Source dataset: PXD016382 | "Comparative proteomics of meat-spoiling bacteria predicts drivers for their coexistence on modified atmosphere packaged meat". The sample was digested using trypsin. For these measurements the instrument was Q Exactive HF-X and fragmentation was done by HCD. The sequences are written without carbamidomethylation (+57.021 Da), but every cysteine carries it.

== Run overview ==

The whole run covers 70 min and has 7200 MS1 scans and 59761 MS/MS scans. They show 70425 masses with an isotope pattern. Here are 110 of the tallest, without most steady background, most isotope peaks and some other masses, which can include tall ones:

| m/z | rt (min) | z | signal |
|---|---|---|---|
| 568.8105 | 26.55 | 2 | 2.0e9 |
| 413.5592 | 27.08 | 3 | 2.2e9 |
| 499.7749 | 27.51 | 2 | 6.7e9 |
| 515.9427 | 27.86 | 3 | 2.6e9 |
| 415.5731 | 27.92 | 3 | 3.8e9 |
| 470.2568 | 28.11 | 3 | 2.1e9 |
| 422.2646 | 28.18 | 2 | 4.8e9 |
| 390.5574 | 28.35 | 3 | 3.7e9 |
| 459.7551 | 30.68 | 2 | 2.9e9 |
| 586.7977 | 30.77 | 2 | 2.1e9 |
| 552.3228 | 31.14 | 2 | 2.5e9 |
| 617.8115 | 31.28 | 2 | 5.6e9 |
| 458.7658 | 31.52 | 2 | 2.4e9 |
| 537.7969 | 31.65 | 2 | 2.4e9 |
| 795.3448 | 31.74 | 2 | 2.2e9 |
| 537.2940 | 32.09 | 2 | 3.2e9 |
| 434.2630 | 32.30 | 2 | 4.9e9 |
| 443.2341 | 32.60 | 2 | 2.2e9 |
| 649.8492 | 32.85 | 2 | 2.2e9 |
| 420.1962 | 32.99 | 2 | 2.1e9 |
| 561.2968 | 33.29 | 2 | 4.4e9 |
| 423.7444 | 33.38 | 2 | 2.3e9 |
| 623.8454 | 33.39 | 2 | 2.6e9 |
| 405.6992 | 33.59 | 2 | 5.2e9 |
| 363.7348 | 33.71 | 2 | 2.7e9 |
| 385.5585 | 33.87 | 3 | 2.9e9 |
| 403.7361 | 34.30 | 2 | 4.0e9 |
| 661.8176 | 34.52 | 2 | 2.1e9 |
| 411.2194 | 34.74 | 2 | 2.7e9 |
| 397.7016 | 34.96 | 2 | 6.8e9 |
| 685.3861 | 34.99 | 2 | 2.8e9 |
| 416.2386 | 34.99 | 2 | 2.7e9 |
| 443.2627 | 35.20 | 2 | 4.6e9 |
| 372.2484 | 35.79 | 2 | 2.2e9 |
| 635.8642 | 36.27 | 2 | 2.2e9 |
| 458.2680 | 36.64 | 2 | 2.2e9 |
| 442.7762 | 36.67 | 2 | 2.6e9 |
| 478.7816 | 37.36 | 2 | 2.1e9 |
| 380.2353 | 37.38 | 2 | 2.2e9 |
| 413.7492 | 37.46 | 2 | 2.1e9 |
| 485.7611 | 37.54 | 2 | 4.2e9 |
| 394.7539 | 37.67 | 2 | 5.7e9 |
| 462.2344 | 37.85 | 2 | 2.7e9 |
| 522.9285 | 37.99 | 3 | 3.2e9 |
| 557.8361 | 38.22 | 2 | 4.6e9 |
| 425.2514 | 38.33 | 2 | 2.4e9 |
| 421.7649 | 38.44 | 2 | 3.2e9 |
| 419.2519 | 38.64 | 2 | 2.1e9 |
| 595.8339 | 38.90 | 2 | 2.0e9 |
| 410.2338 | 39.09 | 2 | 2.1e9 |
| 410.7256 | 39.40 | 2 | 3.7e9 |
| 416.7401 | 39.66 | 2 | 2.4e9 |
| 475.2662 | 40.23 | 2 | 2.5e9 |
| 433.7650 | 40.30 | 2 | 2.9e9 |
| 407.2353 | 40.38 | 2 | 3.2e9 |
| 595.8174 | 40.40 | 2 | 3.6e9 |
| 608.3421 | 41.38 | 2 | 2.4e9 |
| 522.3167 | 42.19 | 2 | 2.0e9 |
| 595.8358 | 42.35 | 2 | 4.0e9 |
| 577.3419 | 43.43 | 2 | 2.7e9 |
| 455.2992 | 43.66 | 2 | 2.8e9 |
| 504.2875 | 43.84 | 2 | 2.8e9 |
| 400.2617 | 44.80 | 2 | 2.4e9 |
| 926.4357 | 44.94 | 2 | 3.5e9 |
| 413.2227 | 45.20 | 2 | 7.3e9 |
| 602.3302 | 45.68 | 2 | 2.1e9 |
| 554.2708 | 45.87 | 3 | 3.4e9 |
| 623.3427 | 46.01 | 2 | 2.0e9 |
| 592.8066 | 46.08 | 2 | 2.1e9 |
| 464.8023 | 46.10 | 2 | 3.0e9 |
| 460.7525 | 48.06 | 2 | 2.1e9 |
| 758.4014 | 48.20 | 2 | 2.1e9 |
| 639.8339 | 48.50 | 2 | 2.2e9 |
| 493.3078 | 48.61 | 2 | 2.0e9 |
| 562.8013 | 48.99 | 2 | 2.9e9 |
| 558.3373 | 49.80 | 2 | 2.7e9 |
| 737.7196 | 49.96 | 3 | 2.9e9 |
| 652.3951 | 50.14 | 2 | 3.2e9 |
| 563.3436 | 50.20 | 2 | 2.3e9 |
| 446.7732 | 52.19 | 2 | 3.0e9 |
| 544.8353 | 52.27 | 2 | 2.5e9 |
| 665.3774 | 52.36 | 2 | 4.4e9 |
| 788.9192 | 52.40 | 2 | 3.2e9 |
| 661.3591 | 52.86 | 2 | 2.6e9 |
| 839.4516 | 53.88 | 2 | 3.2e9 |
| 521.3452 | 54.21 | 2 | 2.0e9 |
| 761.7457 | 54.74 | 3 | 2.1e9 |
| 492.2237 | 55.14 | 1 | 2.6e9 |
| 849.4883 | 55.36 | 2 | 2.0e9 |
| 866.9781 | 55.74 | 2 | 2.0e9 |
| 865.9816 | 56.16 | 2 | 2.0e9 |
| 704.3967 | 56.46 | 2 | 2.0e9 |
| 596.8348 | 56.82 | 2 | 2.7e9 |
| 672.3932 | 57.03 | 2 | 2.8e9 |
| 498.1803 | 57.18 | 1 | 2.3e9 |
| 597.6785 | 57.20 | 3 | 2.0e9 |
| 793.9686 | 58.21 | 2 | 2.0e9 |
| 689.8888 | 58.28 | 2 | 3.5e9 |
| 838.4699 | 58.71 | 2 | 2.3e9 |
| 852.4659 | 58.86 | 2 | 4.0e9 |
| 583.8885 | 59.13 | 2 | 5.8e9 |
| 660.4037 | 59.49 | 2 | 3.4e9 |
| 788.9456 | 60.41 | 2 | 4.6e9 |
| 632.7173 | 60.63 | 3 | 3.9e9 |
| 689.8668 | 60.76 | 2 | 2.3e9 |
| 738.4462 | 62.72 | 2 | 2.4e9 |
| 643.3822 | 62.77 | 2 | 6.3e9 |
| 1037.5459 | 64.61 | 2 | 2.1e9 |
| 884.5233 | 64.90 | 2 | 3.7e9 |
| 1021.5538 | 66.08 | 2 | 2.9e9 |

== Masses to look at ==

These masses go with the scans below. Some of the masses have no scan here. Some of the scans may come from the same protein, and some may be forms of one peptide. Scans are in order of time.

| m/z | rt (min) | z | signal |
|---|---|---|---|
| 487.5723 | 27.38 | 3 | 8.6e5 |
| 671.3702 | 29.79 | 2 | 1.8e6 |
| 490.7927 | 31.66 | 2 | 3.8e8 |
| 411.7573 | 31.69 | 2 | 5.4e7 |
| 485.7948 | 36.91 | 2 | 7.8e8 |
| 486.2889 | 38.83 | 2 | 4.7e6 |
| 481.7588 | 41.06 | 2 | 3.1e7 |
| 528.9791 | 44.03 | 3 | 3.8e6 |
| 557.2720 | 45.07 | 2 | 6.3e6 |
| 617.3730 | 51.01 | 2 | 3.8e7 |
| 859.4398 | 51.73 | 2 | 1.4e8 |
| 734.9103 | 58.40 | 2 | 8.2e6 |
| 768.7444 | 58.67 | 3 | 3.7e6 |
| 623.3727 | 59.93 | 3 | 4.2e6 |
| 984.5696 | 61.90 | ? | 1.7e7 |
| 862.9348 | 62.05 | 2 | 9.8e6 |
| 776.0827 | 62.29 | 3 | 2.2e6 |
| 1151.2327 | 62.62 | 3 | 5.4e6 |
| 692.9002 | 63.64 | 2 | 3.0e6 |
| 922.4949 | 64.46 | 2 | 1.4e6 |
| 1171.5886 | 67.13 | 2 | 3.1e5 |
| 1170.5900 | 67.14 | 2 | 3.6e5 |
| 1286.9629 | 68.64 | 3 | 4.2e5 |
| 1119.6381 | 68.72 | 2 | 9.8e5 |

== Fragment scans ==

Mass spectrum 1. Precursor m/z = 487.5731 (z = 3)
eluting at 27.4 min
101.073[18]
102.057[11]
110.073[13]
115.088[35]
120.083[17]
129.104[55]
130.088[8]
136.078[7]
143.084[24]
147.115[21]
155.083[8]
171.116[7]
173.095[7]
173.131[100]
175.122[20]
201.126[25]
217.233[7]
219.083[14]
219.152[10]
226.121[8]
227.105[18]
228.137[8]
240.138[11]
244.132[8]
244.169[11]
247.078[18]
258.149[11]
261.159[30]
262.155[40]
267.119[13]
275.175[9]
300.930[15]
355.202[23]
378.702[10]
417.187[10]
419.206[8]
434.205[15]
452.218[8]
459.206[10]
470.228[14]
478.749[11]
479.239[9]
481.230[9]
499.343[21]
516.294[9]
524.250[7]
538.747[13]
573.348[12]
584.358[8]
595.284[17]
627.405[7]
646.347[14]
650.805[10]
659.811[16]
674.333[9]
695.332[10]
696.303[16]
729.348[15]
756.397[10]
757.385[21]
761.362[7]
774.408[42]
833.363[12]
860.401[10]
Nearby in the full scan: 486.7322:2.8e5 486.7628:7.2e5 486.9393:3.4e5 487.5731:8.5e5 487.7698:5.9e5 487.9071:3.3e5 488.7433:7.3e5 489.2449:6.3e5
Peptide call: AAELDKHGDFDSR
Certainty: secure
Competing matches: none
From: ATP-dependent 6-phosphofructokinase (pfkA, A0A1D2KC71)
What each peak is: 102.057 (immonium E), 110.073 (immonium H), 115.088 (a2+), 120.083 (immonium F), 143.084 (b2+), 175.122 (y1+), 244.132 (a3+), 262.155 (y2+), 417.187 (y7++), 481.230 (y8++), 524.250 (y4+), 538.747 (y9++), 595.284 (y10++), 650.805 (y11-H2O++), 659.811 (y11++), 695.332 (y12++), 696.303 (y6+), 833.363 (y7+)

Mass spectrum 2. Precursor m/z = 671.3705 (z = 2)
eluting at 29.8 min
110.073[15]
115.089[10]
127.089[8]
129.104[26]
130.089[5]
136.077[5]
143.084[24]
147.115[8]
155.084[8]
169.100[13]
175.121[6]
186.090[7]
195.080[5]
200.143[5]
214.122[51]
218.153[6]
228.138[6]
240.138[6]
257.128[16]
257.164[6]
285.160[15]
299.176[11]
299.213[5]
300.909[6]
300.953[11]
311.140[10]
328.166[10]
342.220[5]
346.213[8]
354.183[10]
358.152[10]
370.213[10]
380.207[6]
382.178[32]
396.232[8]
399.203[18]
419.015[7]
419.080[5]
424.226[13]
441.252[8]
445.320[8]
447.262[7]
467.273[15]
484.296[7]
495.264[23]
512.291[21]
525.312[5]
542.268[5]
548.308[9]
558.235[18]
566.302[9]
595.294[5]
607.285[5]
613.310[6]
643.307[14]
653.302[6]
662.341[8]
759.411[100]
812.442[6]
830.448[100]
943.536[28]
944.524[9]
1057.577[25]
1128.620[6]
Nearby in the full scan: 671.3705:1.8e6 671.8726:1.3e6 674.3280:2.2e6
Peptide call: AAAANIAPNTTGAAK
Certainty: favoured
Competing matches: none
What each peak is: 115.089 (a2+), 129.104 (y1-H2O+), 130.089 (y1-NH3+), 143.084 (b2+), 147.115 (y1+), 169.100 (internal AP), 186.090 (internal AN), 200.143 (y2-H2O+), 214.122 (b3+), 218.153 (y2+), 228.138 (internal NI), 257.128 (internal AAN), 257.164 (a4+), 285.160 (b4+), 299.176 (internal ANI), 328.166 (internal AAAN), 346.213 (y4+), 370.213 (internal AANI), 380.207 (y8++), 382.178 (b5-NH3+), 396.232 (internal NIAP), 399.203 (b5+), 447.262 (y5+), 484.296 (a6+), 495.264 (b6-NH3+), 512.291 (b6+), 542.268 (internal PNTTGA), 548.308 (y6+), 566.302 (b7-NH3+), 759.411 (y8+), 812.442 (y9-H2O+), 830.448 (y9+), 943.536 (y10+), 1057.577 (y11+), 1128.620 (y12+)

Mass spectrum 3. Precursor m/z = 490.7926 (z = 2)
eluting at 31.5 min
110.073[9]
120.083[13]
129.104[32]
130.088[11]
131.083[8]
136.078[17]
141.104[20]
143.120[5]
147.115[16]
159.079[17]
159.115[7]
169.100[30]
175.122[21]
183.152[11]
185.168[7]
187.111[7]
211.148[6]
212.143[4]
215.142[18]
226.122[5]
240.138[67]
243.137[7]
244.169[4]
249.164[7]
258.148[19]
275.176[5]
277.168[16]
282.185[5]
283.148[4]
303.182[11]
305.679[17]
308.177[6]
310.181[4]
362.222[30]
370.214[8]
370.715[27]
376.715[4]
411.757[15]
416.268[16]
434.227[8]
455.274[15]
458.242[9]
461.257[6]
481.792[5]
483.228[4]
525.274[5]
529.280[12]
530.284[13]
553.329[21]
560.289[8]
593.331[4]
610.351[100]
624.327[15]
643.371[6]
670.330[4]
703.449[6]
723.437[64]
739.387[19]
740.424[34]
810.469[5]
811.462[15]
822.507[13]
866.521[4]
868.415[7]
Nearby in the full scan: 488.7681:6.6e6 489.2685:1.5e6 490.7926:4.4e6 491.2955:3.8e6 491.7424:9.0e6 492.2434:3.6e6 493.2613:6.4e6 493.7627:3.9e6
Peptide call: ASVLGHIQR
Certainty: secure
Competing matches: none
From: ATP-dependent 6-phosphofructokinase (pfkA, A0A1D2KC71)
What each peak is: 110.073 (immonium H), 131.083 (a2+), 159.079 (b2+), 159.115 (internal SV-CO), 169.100 (internal SV-H2O), 175.122 (y1+), 187.111 (internal SV), 240.138 (b3-H2O+), 258.148 (b3+), 277.168 (y4++), 303.182 (y2+), 305.679 (y5++), 308.177 (internal LGH), 362.222 (y6++), 411.757 (y7++), 416.268 (y3+), 455.274 (y8++), 481.792 (p-H2O++), 553.329 (y4+), 610.351 (y5+), 723.437 (y6+), 822.507 (y7+)

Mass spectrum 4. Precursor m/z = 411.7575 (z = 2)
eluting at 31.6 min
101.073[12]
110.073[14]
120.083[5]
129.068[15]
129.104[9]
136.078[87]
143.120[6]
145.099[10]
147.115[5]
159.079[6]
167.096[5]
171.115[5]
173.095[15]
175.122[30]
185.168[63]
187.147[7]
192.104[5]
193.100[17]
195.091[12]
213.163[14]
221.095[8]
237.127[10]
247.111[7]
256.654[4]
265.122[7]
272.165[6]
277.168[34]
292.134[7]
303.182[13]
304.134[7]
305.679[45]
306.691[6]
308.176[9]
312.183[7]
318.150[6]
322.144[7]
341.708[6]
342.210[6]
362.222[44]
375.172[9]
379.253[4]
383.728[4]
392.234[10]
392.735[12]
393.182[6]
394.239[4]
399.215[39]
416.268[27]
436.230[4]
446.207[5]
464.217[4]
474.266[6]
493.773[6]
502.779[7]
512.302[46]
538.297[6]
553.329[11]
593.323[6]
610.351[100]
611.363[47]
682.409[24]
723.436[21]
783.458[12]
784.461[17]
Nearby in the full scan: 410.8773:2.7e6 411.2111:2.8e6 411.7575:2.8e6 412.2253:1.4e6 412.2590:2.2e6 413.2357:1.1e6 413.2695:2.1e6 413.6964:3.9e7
Compared with scan 3, this peptide measures about 158.07 Da lighter. The two peak together, so the shorter may have broken off the longer in the ion source. The peaks in common include scan 3's y2+, y3+, y4+, y4++, y5+, y5++, y6+ and y6++.
Peptide call: VLGHIQR
Certainty: secure
Competing matches: none
From: ATP-dependent 6-phosphofructokinase (pfkA, A0A1D2KC71)
What each peak is: 101.073 (immonium Q), 110.073 (immonium H), 143.120 (internal LG-CO), 167.096 (internal GH-CO), 171.115 (internal LG), 175.122 (y1+), 185.168 (a2+), 195.091 (internal GH), 213.163 (b2+), 277.168 (y4++), 303.182 (y2+), 305.679 (y5++), 308.176 (internal LGH), 362.222 (y6++), 416.268 (y3+), 553.329 (y4+), 593.323 (y5-NH3+), 610.351 (y5+), 723.436 (y6+)

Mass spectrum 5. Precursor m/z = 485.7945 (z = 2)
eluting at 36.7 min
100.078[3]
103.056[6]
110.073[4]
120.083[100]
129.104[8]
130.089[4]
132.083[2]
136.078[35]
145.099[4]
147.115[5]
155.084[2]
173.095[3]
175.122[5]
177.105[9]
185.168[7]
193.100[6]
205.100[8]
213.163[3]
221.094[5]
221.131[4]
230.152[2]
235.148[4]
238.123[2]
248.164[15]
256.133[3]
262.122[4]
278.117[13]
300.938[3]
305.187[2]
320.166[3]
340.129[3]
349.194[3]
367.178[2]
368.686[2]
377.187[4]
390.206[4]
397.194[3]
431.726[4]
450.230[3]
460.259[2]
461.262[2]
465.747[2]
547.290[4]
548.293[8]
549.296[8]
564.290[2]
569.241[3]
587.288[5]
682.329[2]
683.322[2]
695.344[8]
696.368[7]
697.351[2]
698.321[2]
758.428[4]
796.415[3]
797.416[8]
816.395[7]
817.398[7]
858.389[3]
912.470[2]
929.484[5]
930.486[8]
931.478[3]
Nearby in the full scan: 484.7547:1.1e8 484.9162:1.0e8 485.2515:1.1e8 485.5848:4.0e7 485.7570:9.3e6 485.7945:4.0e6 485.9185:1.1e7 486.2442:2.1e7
Peptide call: IVEQLNVR
Certainty: favoured
Competing matches: none
From: ATP-dependent 6-phosphofructokinase (pfkA, A0A1D2KC71), if the peptide is right
What each peak is: 175.122 (y1+), 185.168 (a2+), 213.163 (b2+), 758.428 (y6+)

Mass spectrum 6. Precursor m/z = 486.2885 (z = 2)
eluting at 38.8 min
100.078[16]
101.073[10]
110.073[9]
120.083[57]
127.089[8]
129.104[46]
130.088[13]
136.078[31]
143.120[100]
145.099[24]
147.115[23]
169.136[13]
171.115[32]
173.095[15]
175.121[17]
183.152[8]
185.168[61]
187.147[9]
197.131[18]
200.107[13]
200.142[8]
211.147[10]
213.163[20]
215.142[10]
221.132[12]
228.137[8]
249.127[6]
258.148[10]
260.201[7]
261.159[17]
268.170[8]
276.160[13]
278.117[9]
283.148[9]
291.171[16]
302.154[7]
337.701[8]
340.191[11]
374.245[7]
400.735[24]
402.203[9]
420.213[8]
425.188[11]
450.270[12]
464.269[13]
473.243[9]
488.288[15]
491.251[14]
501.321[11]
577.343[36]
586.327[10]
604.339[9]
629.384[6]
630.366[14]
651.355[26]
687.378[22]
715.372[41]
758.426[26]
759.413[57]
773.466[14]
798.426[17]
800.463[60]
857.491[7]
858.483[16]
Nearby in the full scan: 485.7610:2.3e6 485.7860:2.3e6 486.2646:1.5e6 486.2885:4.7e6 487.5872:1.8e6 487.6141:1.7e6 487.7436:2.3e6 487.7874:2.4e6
Peptide call: IVEQ(+0.98)LNVR
Certainty: favoured
Competing matches: none
From: ATP-dependent 6-phosphofructokinase (pfkA, A0A1D2KC71), if the peptide is right
What each peak is: 175.121 (y1+), 185.168 (a2+), 213.163 (b2+), 501.321 (y4+), 630.366 (y5+), 759.413 (y6+), 858.483 (y7+)

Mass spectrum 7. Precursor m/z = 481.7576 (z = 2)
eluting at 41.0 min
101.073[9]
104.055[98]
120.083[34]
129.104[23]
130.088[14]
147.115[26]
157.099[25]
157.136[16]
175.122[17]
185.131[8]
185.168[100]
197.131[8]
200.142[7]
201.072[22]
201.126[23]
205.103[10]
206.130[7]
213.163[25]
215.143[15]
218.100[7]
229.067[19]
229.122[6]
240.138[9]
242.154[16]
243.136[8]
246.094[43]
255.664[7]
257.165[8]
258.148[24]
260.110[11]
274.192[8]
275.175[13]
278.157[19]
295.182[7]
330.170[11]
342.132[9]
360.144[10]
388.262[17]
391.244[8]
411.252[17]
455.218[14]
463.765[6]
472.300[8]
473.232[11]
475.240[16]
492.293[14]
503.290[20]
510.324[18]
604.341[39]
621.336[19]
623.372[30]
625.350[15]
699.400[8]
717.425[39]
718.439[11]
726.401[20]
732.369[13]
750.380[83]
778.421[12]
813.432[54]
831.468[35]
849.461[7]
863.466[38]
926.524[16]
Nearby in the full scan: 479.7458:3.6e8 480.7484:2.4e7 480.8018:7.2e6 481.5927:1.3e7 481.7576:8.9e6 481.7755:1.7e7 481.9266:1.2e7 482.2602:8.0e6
Peptide call: MNLTDLQK
Certainty: secure
Competing matches: none
From: N-acetyldiaminopimelate deacetylase (CNY62_08965, A0A1D2LED5)
What each peak is: 101.073 (immonium Q), 104.055 (immonium M), 129.104 (y1-H2O+), 130.088 (y1-NH3+), 147.115 (y1+), 218.100 (a2+), 229.067 (b2-NH3+), 246.094 (b2+), 257.165 (y2-H2O+), 258.148 (y2-NH3+), 275.175 (y2+), 330.170 (internal LTD), 388.262 (y3+), 503.290 (y4+), 604.341 (y5+), 717.425 (y6+), 831.468 (y7+)
Probably co-isolated: VGTMGALSTDVHVR/3 at m/z 481.59, with 157.099 (b2+), 175.122 (y1+), 274.192 (y2+), 411.252 (y3+), 510.324 (y4+), 625.350 (y5+), 726.401 (y6+), 813.432 (y7+), 926.524 (y8+)

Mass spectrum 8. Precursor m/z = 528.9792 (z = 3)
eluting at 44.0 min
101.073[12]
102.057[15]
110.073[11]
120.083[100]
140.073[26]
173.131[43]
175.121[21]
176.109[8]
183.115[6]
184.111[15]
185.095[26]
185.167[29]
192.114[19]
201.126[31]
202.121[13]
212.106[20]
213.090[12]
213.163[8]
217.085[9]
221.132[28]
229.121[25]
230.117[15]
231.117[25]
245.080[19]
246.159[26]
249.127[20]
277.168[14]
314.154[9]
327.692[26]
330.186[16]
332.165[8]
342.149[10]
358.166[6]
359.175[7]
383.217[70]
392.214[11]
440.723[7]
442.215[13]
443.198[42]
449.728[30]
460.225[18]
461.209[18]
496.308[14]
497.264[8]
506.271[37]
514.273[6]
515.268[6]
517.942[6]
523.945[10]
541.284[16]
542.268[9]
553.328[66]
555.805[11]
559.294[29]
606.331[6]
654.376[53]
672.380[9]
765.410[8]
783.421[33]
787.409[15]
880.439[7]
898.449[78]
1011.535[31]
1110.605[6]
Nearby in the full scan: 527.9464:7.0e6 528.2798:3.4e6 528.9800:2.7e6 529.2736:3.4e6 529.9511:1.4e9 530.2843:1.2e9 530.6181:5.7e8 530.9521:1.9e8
Peptide call: no peptide assigned

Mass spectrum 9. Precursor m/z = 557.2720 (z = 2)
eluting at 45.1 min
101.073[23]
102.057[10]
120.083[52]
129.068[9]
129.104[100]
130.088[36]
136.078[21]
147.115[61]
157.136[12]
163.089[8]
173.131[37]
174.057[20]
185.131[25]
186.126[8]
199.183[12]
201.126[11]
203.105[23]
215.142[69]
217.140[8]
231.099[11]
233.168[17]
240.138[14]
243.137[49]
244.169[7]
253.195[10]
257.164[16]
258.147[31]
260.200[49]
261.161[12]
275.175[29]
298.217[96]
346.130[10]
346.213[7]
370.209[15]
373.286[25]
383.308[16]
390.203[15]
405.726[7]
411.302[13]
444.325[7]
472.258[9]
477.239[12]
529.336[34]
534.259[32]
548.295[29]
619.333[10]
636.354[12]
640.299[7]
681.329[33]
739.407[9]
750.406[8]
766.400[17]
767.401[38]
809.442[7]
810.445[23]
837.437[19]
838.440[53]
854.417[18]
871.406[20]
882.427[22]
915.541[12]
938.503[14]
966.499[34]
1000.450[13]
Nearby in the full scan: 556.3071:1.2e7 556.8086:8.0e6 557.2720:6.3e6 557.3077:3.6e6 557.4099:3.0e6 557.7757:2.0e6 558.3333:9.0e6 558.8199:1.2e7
Peptide call: TEDMFNSLR at M+1
Certainty: uncertain
Competing matches: none
From: DUF5068 domain-containing protein (CNY62_04765, A0A291BX06), if the peptide is right
What each peak is: 102.057 (immonium E), 120.083 (immonium F), 203.105 (a2+), 231.099 (b2+), 346.130 (b3+), 472.258 (y4-NH3+), 619.333 (y5-NH3+), 636.354 (y5+), 767.401 (y6+), 882.427 (y7+)

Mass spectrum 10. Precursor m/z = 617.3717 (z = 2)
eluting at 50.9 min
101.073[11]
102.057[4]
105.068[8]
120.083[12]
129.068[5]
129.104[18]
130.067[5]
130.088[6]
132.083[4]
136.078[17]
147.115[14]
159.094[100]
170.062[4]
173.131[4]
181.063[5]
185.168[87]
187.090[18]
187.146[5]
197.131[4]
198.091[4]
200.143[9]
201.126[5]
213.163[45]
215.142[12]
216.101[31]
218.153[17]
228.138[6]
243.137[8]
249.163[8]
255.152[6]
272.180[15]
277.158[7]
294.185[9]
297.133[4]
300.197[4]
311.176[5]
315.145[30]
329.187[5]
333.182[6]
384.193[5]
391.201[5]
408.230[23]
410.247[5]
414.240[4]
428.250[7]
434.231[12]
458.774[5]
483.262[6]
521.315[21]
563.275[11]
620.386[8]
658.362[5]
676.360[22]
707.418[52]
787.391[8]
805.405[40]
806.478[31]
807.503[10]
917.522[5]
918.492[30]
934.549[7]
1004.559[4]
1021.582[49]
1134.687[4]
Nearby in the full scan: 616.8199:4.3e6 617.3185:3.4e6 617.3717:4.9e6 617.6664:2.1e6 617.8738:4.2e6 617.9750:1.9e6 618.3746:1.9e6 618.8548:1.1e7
Peptide call: VLSQVSVINFK
Certainty: secure
Competing matches: none
From: Phosphotransacetylase (BTBSAS_100103, A0A291BVQ7)
What each peak is: 101.073 (immonium Q), 120.083 (immonium F), 129.104 (y1-H2O+), 130.088 (y1-NH3+), 147.115 (y1+), 173.131 (internal LS-CO), 185.168 (a2+), 198.091 (internal SQ-H2O), 200.143 (internal QV-CO), 201.126 (internal LS), 213.163 (b2+), 216.101 (internal SQ), 228.138 (internal QV), 277.158 (y2-NH3+), 294.185 (y2+), 300.197 (b3+), 311.176 (internal LSQ-H2O), 329.187 (internal LSQ), 391.201 (y3-NH3+), 408.230 (y3+), 410.247 (b4-H2O+), 414.240 (internal QVSV), 458.774 (y8-H2O++), 521.315 (y4+), 620.386 (y5+), 707.418 (y6+), 917.522 (y8-NH3+), 934.549 (y8+), 1004.559 (y9-NH3+), 1021.582 (y9+)
Probably co-isolated: GAWLELETDAK/2 at m/z 616.82, with 129.068 (b2+), 218.153 (y2+), 333.182 (y3+), 434.231 (y4+), 563.275 (y5+), 676.360 (y6+), 805.405 (y7+), 918.492 (y8+)

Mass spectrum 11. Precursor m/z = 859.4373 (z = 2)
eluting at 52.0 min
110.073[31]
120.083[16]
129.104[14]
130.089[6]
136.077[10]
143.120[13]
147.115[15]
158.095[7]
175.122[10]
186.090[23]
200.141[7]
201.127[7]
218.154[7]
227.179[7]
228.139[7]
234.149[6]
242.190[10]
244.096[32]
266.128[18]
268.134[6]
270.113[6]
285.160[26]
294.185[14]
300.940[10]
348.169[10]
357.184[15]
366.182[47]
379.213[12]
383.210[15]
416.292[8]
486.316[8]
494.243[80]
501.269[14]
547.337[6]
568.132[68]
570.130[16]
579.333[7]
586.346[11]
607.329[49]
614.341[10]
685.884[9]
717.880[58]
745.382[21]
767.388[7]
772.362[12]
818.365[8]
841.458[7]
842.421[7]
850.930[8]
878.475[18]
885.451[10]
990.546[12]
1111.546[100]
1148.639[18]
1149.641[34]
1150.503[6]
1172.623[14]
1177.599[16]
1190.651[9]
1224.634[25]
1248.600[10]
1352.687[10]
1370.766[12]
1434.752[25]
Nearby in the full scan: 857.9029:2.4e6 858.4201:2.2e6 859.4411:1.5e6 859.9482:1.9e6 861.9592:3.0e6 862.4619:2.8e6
Peptide call: DLHQIPELGYEEFK
Certainty: secure
Competing matches: none
From: N-acetyldiaminopimelate deacetylase (CNY62_08965, A0A1D2LED5)
What each peak is: 110.073 (immonium H), 120.083 (immonium F), 129.104 (y1-H2O+), 130.089 (y1-NH3+), 136.077 (immonium Y), 147.115 (y1+), 201.127 (a2+), 266.128 (internal HQ), 294.185 (y2+), 348.169 (b3-H2O+), 366.182 (b3+), 379.213 (internal LHQ), 494.243 (b4+), 579.333 (a5+), 607.329 (b5+), 745.382 (y12++), 772.362 (y6+), 850.930 (p-NH3++), 885.451 (y7+), 1111.546 (y9+), 1224.634 (y10+), 1352.687 (y11+)

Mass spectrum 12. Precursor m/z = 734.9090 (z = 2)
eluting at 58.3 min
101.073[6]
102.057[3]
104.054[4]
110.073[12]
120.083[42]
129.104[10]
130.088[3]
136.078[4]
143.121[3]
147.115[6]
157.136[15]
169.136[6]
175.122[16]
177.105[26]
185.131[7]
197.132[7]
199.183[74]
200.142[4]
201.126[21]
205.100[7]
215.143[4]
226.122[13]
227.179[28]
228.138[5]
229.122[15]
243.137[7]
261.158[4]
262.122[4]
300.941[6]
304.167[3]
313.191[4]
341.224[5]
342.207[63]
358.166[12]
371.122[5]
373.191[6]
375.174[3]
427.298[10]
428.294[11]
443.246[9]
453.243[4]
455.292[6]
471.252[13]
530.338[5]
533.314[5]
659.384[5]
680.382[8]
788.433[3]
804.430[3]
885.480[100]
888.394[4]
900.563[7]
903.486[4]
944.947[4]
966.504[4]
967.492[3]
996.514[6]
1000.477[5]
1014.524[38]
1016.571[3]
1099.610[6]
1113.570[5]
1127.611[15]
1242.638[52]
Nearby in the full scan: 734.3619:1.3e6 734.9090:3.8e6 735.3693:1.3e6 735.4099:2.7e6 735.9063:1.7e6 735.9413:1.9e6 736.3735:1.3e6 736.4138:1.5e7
Peptide call: LIDIEPEELLER
Certainty: secure
Competing matches: none
From: histidine kinase (kdpD, A0A1D2KNF9)
What each peak is: 102.057 (immonium E), 175.122 (y1+), 199.183 (a2+), 201.126 (internal ID-CO), 215.143 (internal IE-CO), 227.179 (b2+), 229.122 (internal ID), 243.137 (internal IE), 304.167 (y2+), 342.207 (b3+), 358.166 (internal DIE), 427.298 (a4+), 443.246 (y7++), 455.292 (b4+), 471.252 (internal IDIE), 530.338 (y4+), 659.384 (y5+), 788.433 (y6+), 885.480 (y7+), 996.514 (y8-H2O+), 1014.524 (y8+), 1127.611 (y9+), 1242.638 (y10+)

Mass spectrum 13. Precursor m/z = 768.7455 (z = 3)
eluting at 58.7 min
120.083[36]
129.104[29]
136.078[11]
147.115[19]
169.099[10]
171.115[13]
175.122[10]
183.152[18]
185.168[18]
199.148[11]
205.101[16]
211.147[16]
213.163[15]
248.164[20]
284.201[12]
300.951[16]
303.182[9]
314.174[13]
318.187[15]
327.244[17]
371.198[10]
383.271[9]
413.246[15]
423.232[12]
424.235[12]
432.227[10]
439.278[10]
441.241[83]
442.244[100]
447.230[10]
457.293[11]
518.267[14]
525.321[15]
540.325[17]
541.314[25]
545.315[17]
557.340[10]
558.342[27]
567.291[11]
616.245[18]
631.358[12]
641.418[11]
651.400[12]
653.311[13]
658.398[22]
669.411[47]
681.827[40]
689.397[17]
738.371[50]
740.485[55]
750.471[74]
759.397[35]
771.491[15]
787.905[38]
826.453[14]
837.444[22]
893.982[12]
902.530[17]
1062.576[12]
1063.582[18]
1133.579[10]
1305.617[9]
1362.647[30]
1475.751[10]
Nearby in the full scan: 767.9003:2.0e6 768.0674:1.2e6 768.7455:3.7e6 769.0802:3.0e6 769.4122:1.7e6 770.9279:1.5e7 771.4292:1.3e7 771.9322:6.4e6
Peptide call: FGIEALVVIGGDGSYHGAEALTK
Certainty: secure
Competing matches: none
From: ATP-dependent 6-phosphofructokinase (pfkA, A0A1D2KC71)
What each peak is: 120.083 (immonium F), 129.104 (y1-H2O+), 136.078 (immonium Y), 147.115 (y1+), 205.101 (b2+), 248.164 (y2+), 284.201 (internal ALV), 314.174 (internal IEA), 318.187 (b3+), 371.198 (internal GIEA), 383.271 (internal ALVV), 413.246 (internal EALV), 447.230 (b4+), 518.267 (b5+), 567.291 (y11++), 631.358 (b6+), 653.311 (y13++), 681.827 (y14++), 689.397 (y7+), 738.371 (y15++), 787.905 (y16++), 826.453 (y8+), 837.444 (y17++), 893.982 (y18++), 1133.579 (y11+), 1305.617 (y13+), 1362.647 (y14+)

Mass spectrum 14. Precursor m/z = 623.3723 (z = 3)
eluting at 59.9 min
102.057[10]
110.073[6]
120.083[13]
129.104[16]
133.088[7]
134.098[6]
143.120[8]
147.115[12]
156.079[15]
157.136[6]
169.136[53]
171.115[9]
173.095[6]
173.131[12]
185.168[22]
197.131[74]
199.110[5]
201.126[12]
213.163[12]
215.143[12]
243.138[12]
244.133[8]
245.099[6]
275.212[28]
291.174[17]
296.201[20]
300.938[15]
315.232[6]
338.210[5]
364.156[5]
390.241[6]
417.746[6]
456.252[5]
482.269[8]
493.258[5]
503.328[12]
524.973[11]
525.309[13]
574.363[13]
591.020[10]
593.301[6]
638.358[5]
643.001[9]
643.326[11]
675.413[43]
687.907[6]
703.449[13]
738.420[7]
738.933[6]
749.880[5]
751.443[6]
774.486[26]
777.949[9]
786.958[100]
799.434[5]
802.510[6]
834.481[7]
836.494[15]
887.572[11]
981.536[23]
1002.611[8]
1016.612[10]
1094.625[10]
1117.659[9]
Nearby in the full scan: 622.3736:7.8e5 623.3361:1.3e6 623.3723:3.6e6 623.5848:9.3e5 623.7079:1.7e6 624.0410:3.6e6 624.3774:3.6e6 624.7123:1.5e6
Peptide call: VPVPTGSLTELVTALDKK
Certainty: favoured
Competing matches: none
What each peak is: 102.057 (immonium E), 129.104 (y1-H2O+), 147.115 (y1+), 169.136 (a2+), 171.115 (internal PT-CO), 173.095 (internal TA), 173.131 (internal SL-CO), 185.168 (internal LV-CO), 197.131 (b2+), 199.110 (internal PT), 201.126 (internal SL), 213.163 (internal LV), 215.143 (internal LT), 243.138 (internal EL), 244.133 (internal DK), 275.212 (y2+), 296.201 (b3+), 338.210 (y6++), 390.241 (y3+), 456.252 (internal PTGSL), 503.328 (y4+), 524.973 (y15+++), 525.309 (y15+++ isotope), 574.363 (y5+), 638.358 (b7+), 675.413 (y6+), 687.907 (y13++), 738.420 (y14++), 751.443 (b8+), 774.486 (y7+), 777.949 (y15-H2O++), 786.958 (y15++), 834.481 (b9-H2O+), 836.494 (y16++), 887.572 (y8+), 981.536 (b10+), 1016.612 (y9+), 1094.625 (b11+), 1117.659 (y10+)

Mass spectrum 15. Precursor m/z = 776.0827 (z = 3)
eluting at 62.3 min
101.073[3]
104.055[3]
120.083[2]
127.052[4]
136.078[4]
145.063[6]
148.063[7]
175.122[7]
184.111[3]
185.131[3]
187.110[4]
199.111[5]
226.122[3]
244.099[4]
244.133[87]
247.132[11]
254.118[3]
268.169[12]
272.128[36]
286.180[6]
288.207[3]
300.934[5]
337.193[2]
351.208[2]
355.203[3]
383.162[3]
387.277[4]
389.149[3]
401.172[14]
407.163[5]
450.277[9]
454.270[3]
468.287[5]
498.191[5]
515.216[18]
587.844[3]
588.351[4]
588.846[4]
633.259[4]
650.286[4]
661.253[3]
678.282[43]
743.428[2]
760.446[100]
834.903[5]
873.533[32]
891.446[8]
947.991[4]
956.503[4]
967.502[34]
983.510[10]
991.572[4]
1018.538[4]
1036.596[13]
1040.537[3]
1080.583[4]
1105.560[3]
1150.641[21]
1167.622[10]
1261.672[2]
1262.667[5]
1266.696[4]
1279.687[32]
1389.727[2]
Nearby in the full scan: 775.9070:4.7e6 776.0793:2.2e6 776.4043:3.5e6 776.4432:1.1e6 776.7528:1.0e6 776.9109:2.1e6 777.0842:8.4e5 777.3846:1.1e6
Peptide call: YDDKEYLILREDDILAIVE at M+1
Certainty: favoured
Competing matches: none
What each peak is: 136.078 (immonium Y), 148.063 (y1+), 247.132 (y2+), 633.259 (b5-H2O+), 834.903 (b13++), 891.446 (b14++), 947.991 (b15++), 983.510 (b16++), 1080.583 (b18-H2O++)

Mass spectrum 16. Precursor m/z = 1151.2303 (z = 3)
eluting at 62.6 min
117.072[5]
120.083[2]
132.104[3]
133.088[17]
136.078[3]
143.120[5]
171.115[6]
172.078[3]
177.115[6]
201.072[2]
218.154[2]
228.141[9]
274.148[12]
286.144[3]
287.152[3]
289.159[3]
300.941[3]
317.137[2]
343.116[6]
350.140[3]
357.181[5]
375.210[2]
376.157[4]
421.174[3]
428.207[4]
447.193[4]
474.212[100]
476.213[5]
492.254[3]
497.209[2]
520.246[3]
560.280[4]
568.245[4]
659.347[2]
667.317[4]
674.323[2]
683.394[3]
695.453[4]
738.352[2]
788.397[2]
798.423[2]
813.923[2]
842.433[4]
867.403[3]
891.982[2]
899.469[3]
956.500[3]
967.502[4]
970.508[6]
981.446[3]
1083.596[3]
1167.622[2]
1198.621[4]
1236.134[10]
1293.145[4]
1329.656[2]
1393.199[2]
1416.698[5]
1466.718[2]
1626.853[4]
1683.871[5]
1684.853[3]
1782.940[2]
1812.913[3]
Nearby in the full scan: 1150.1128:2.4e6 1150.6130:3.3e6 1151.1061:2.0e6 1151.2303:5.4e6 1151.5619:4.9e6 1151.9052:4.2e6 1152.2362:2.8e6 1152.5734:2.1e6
Peptide call: AVADYFAENPYDAIVEGPISMDIATDAHSAVAK
Certainty: secure
Competing matches: none
From: Phosphotransacetylase (BTBSAS_100103, A0A291BVQ7)
What each peak is: 120.083 (immonium F), 136.078 (immonium Y), 143.120 (a2+), 171.115 (b2+), 218.154 (y2+), 286.144 (internal VAD), 350.140 (internal ADY), 357.181 (b4+), 376.157 (internal PYD), 447.193 (internal PYDA), 492.254 (a5+), 497.209 (internal ADYF), 520.246 (b5+), 560.280 (internal PYDAI), 659.347 (internal PYDAIV), 667.317 (b6+), 683.394 (y7+), 738.352 (b7+), 798.423 (y8+), 813.923 (y16++), 842.433 (y17++), 867.403 (b8+), 899.469 (y9+), 956.500 (y19++), 970.508 (y10+), 981.446 (b9+), 1083.596 (y11+), 1198.621 (y12+), 1236.134 (y24++), 1293.145 (y25++), 1329.656 (y13+), 1393.199 (y27++), 1416.698 (y14+), 1466.718 (y28++), 1626.853 (y16+), 1683.871 (y17+), 1812.913 (y18+)

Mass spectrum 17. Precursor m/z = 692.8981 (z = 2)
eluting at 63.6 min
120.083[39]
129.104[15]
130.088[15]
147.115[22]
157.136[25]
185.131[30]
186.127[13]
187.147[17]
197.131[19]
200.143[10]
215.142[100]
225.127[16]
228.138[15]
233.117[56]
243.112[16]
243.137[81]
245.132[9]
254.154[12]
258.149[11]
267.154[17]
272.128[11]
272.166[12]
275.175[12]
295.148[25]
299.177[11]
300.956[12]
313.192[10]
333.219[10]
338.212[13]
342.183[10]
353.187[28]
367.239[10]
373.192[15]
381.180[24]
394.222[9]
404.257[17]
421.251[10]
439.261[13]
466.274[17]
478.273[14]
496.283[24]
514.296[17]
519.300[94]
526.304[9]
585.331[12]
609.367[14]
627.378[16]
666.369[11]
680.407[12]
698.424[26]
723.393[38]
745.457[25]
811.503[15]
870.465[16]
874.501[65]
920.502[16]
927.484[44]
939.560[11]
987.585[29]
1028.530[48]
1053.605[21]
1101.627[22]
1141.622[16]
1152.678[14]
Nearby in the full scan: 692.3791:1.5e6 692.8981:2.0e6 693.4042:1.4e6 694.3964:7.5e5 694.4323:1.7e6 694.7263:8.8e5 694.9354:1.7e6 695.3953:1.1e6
Peptide call: LASLELAIQNVVD
Certainty: secure
Competing matches: none
From: Phosphotransacetylase (BTBSAS_100103, A0A291BVQ7)
What each peak is: 157.136 (a2+), 185.131 (b2+), 233.117 (y2+), 254.154 (b3-H2O+), 272.166 (b3+), 313.192 (internal AIQ), 342.183 (internal QNV), 367.239 (b4-H2O+), 496.283 (b5-H2O+), 514.296 (b5+), 609.367 (b6-H2O+), 627.378 (b6+), 680.407 (b7-H2O+), 698.424 (b7+), 811.503 (b8+), 939.560 (b9+), 1053.605 (b10+), 1152.678 (b11+)
Probably co-isolated: ELLTGFGFPFQK/2 at m/z 692.38, with 147.115 (y1+), 243.137 (b2+), 275.175 (y2+), 519.300 (y4+), 666.369 (y5+), 723.393 (y6+), 870.465 (y7+), 927.484 (y8+), 1028.530 (y9+), 1141.622 (y10+)

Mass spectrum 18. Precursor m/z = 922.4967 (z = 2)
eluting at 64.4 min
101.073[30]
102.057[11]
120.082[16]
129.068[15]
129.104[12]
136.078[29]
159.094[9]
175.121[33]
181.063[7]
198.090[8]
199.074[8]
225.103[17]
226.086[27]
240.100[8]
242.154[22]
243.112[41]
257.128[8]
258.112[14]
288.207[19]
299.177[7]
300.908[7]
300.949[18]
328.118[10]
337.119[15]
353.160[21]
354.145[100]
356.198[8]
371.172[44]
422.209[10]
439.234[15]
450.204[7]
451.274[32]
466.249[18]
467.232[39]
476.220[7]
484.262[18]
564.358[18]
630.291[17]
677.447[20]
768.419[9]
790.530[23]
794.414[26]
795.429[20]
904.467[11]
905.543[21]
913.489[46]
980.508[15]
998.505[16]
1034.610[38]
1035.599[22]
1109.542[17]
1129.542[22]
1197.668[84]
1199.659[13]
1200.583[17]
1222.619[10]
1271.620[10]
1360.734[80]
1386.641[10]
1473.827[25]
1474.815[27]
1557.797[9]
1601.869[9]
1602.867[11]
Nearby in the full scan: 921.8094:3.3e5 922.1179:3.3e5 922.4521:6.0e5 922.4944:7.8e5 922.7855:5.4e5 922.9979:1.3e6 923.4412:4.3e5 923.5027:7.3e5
Peptide call: QNQLYYEDILLYLR
Certainty: secure
Competing matches: none
From: DUF1129 domain-containing protein (CNY62_12570, A0A1D2LU49)
What each peak is: 101.073 (a1+), 102.057 (immonium E), 136.078 (immonium Y), 175.121 (y1+), 225.103 (b2-H2O+), 226.086 (b2-NH3+), 242.154 (internal QL), 243.112 (b2+), 288.207 (y2+), 353.160 (b3-H2O+), 354.145 (b3-NH3+), 356.198 (internal NQL), 371.172 (b3+), 451.274 (y3+), 466.249 (b4-H2O+), 467.232 (b4-NH3+), 484.262 (b4+), 564.358 (y4+), 630.291 (b5-NH3+), 677.447 (y5+), 790.530 (y6+), 913.489 (p-H2O++), 1034.610 (y8+), 1197.668 (y9+), 1360.734 (y10+), 1473.827 (y11+), 1601.869 (y12+), 1602.867 (y12+ isotope)
Probably co-isolated: ESELDAAMTEAFLFDR/2 at m/z 922.94, with 768.419 (y6+), 998.505 (y8+), 1200.583 (y10+), 1271.620 (y11+)

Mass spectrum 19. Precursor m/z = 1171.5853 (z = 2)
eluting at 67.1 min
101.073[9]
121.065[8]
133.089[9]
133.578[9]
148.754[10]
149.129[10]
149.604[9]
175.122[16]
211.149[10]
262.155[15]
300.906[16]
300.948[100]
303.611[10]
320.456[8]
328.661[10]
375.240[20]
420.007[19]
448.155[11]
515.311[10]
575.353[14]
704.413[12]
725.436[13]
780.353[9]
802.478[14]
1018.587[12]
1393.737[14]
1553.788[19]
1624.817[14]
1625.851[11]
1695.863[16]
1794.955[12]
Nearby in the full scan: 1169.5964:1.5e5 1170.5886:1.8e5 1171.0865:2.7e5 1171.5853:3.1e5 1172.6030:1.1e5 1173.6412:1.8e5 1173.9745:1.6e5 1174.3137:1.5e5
Peptide call: ANDM(+15.99)VVAACEFVSQ(+0.98)VQSIISR at M+1
Certainty: uncertain
Competing matches: ANDM(+15.99)VVAACEFVSQVQ(+0.98)SIISR at M+1 [outside chance]
From: N-acetyldiaminopimelate deacetylase (CNY62_08965, A0A1D2LED5)
What each peak is (first sequence): 101.073 (immonium Q), 175.122 (y1+), 262.155 (y2+), 375.240 (y3+), 448.155 (b4+), 575.353 (y5+), 802.478 (y7+), 1393.737 (y12+), 1553.788 (y13+), 1624.817 (y14+), 1695.863 (y15+), 1794.955 (y16+)

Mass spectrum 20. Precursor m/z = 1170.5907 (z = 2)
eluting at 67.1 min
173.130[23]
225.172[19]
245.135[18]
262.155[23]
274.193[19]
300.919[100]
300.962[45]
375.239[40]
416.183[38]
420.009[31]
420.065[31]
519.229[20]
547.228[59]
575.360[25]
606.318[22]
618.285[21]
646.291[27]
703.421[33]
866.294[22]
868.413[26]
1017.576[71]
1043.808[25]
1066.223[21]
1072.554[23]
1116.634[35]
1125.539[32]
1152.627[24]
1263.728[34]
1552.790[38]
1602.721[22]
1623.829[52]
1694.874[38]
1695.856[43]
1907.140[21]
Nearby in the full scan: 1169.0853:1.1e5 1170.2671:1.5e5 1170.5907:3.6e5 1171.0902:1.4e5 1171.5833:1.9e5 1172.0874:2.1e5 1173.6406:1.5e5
Peptide call: ANDM(+15.99)VVAACEFVSQVQSIISR
Certainty: secure
Competing matches: none
From: N-acetyldiaminopimelate deacetylase (CNY62_08965, A0A1D2LED5)
What each peak is: 262.155 (y2+), 375.239 (y3+), 519.229 (a5+), 547.228 (b5+), 575.360 (y5+), 646.291 (b6+), 703.421 (y6+), 1017.576 (y9+), 1116.634 (y10+), 1263.728 (y11+), 1552.790 (y13+), 1623.829 (y14+), 1694.874 (y15+)

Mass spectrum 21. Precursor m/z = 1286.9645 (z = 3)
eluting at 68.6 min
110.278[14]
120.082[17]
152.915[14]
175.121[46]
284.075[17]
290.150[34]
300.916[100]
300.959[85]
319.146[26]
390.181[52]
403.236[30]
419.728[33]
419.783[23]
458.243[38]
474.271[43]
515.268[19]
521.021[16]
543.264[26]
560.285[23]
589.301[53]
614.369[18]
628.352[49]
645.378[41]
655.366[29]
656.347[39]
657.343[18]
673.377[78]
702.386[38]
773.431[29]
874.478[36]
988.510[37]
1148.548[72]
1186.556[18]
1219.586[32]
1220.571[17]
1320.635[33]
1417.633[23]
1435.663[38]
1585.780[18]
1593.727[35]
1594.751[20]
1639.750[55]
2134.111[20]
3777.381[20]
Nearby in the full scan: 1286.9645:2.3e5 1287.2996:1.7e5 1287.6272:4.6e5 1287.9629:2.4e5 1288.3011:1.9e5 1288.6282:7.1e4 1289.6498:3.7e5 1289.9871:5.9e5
Peptide call: GFNAIGLPGTIDNDISGTDFTIGFDTACNTALDAIDR
Certainty: secure
Competing matches: none
From: ATP-dependent 6-phosphofructokinase (pfkA, A0A1D2KC71)
What each peak is: 120.082 (immonium F), 175.121 (y1+), 290.150 (y2+), 319.146 (b3+), 390.181 (b4+), 403.236 (y3+), 474.271 (y4+), 543.264 (b6-NH3+), 560.285 (b6+), 589.301 (y5+), 645.378 (a7+), 655.366 (b7-H2O+), 656.347 (b7-NH3+), 673.377 (b7+), 702.386 (y6+), 773.431 (y7+), 874.478 (y8+), 988.510 (y9+), 1148.548 (y10+), 1219.586 (y11+), 1320.635 (y12+), 1417.633 (y13-H2O+), 1435.663 (y13+), 1585.780 (b16+), 1593.727 (y30++), 1639.750 (y15+)

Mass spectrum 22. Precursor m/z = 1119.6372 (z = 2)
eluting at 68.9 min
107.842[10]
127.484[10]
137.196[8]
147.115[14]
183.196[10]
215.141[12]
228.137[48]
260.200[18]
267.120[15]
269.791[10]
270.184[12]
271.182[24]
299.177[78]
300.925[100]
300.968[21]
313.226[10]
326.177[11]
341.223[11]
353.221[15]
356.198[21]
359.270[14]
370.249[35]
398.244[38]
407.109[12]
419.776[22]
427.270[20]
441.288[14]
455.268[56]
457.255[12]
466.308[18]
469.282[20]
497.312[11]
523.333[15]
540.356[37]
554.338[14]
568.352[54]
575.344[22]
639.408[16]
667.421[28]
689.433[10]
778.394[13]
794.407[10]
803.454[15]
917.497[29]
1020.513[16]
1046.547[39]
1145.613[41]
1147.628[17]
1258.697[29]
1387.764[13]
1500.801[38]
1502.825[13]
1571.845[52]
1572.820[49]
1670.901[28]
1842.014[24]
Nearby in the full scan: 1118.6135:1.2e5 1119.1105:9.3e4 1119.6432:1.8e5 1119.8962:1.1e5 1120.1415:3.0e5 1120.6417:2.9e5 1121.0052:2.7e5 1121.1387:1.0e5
Peptide call: GGLAVGIVANQIVENDITDVLK
Certainty: secure
Competing matches: none
From: ATP-dependent 6-phosphofructokinase (pfkA, A0A1D2KC71)
What each peak is: 147.115 (y1+), 215.141 (internal IT), 228.137 (b3+), 260.200 (y2+), 270.184 (internal VGI), 299.177 (b4+), 341.223 (internal QIV), 356.198 (internal NQI), 359.270 (y3+), 370.249 (a5+), 398.244 (b5+), 427.270 (a6+), 455.268 (b6+), 540.356 (a7+), 568.352 (b7+), 575.344 (y5+), 667.421 (b8+), 803.454 (y7+), 917.497 (y8+), 1046.547 (y9+), 1145.613 (y10+), 1258.697 (y11+), 1500.801 (y13+), 1571.845 (y14+), 1670.901 (y15+)

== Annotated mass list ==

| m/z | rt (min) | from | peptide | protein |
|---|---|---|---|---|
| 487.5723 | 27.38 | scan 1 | AAELDKHGDFDSR | pfkA |
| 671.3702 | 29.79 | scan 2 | AAAANIAPNTTGAAK (uncertain) | - |
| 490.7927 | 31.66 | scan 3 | ASVLGHIQR | pfkA |
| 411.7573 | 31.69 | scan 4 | VLGHIQR | pfkA |
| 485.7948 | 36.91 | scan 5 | IVEQLNVR (uncertain) | pfkA, if the peptide is right |
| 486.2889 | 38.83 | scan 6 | IVEQ(+0.98)LNVR (uncertain) | pfkA, if the peptide is right |
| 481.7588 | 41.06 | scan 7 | MNLTDLQK | N-acetyldiaminopimelate deacetylase (A0A1D2LED5) |
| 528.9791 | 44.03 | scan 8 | unassigned | - |
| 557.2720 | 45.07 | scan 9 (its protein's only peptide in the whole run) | TEDMFNSLR at M+1 (only a guess) | DUF5068 domain-containing protein (A0A291BX06), if the peptide is right (rests on one peptide) |
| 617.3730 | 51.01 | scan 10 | VLSQVSVINFK | Phosphotransacetylase (A0A291BVQ7) |
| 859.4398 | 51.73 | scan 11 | DLHQIPELGYEEFK | N-acetyldiaminopimelate deacetylase (A0A1D2LED5) |
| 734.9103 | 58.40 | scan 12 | LIDIEPEELLER | kdpD |
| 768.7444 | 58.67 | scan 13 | FGIEALVVIGGDGSYHGAEALTK | pfkA |
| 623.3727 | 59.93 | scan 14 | VPVPTGSLTELVTALDKK (uncertain) | - |
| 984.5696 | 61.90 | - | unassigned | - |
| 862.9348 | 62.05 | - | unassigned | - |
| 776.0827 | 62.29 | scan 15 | YDDKEYLILREDDILAIVE at M+1 (uncertain) | - |
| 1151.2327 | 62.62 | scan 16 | AVADYFAENPYDAIVEGPISMDIATDAHSAVAK | Phosphotransacetylase (A0A291BVQ7) |
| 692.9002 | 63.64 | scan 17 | LASLELAIQNVVD | Phosphotransacetylase (A0A291BVQ7) |
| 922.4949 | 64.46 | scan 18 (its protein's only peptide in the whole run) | QNQLYYEDILLYLR | DUF1129 domain-containing protein (A0A1D2LU49) (rests on one peptide) |
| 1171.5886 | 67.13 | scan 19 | ANDM(+15.99)VVAACEFVSQ(+0.98)VQSIISR at M+1 (uncertain) | N-acetyldiaminopimelate deacetylase (A0A1D2LED5) |
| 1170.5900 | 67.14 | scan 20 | ANDM(+15.99)VVAACEFVSQVQSIISR | N-acetyldiaminopimelate deacetylase (A0A1D2LED5) |
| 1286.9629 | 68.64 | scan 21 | GFNAIGLPGTIDNDISGTDFTIGFDTACNTALDAIDR | pfkA |
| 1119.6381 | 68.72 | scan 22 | GGLAVGIVANQIVENDITDVLK | pfkA |

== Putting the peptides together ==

- Scans 1, 3, 4, 13, 21 and 22: 6 peptides of ATP-dependent 6-phosphofructokinase (pfkA, A0A1D2KC71). These scans cover residues 92-114, 116-152, 231-252 and 280-301 of its 319 residues. Scans 5 and 6 may belong here too.
- Scans 7, 11, 19 and 20: 3 peptides of N-acetyldiaminopimelate deacetylase (CNY62_08965, A0A1D2LED5). These scans cover residues 1-8, 12-25 and 195-215 of its 374 residues.
- Scans 10, 16 and 17: 3 peptides of Phosphotransacetylase (BTBSAS_100103, A0A291BVQ7). These scans cover residues 104-114, 178-210 and 270-282 of its 282 residues.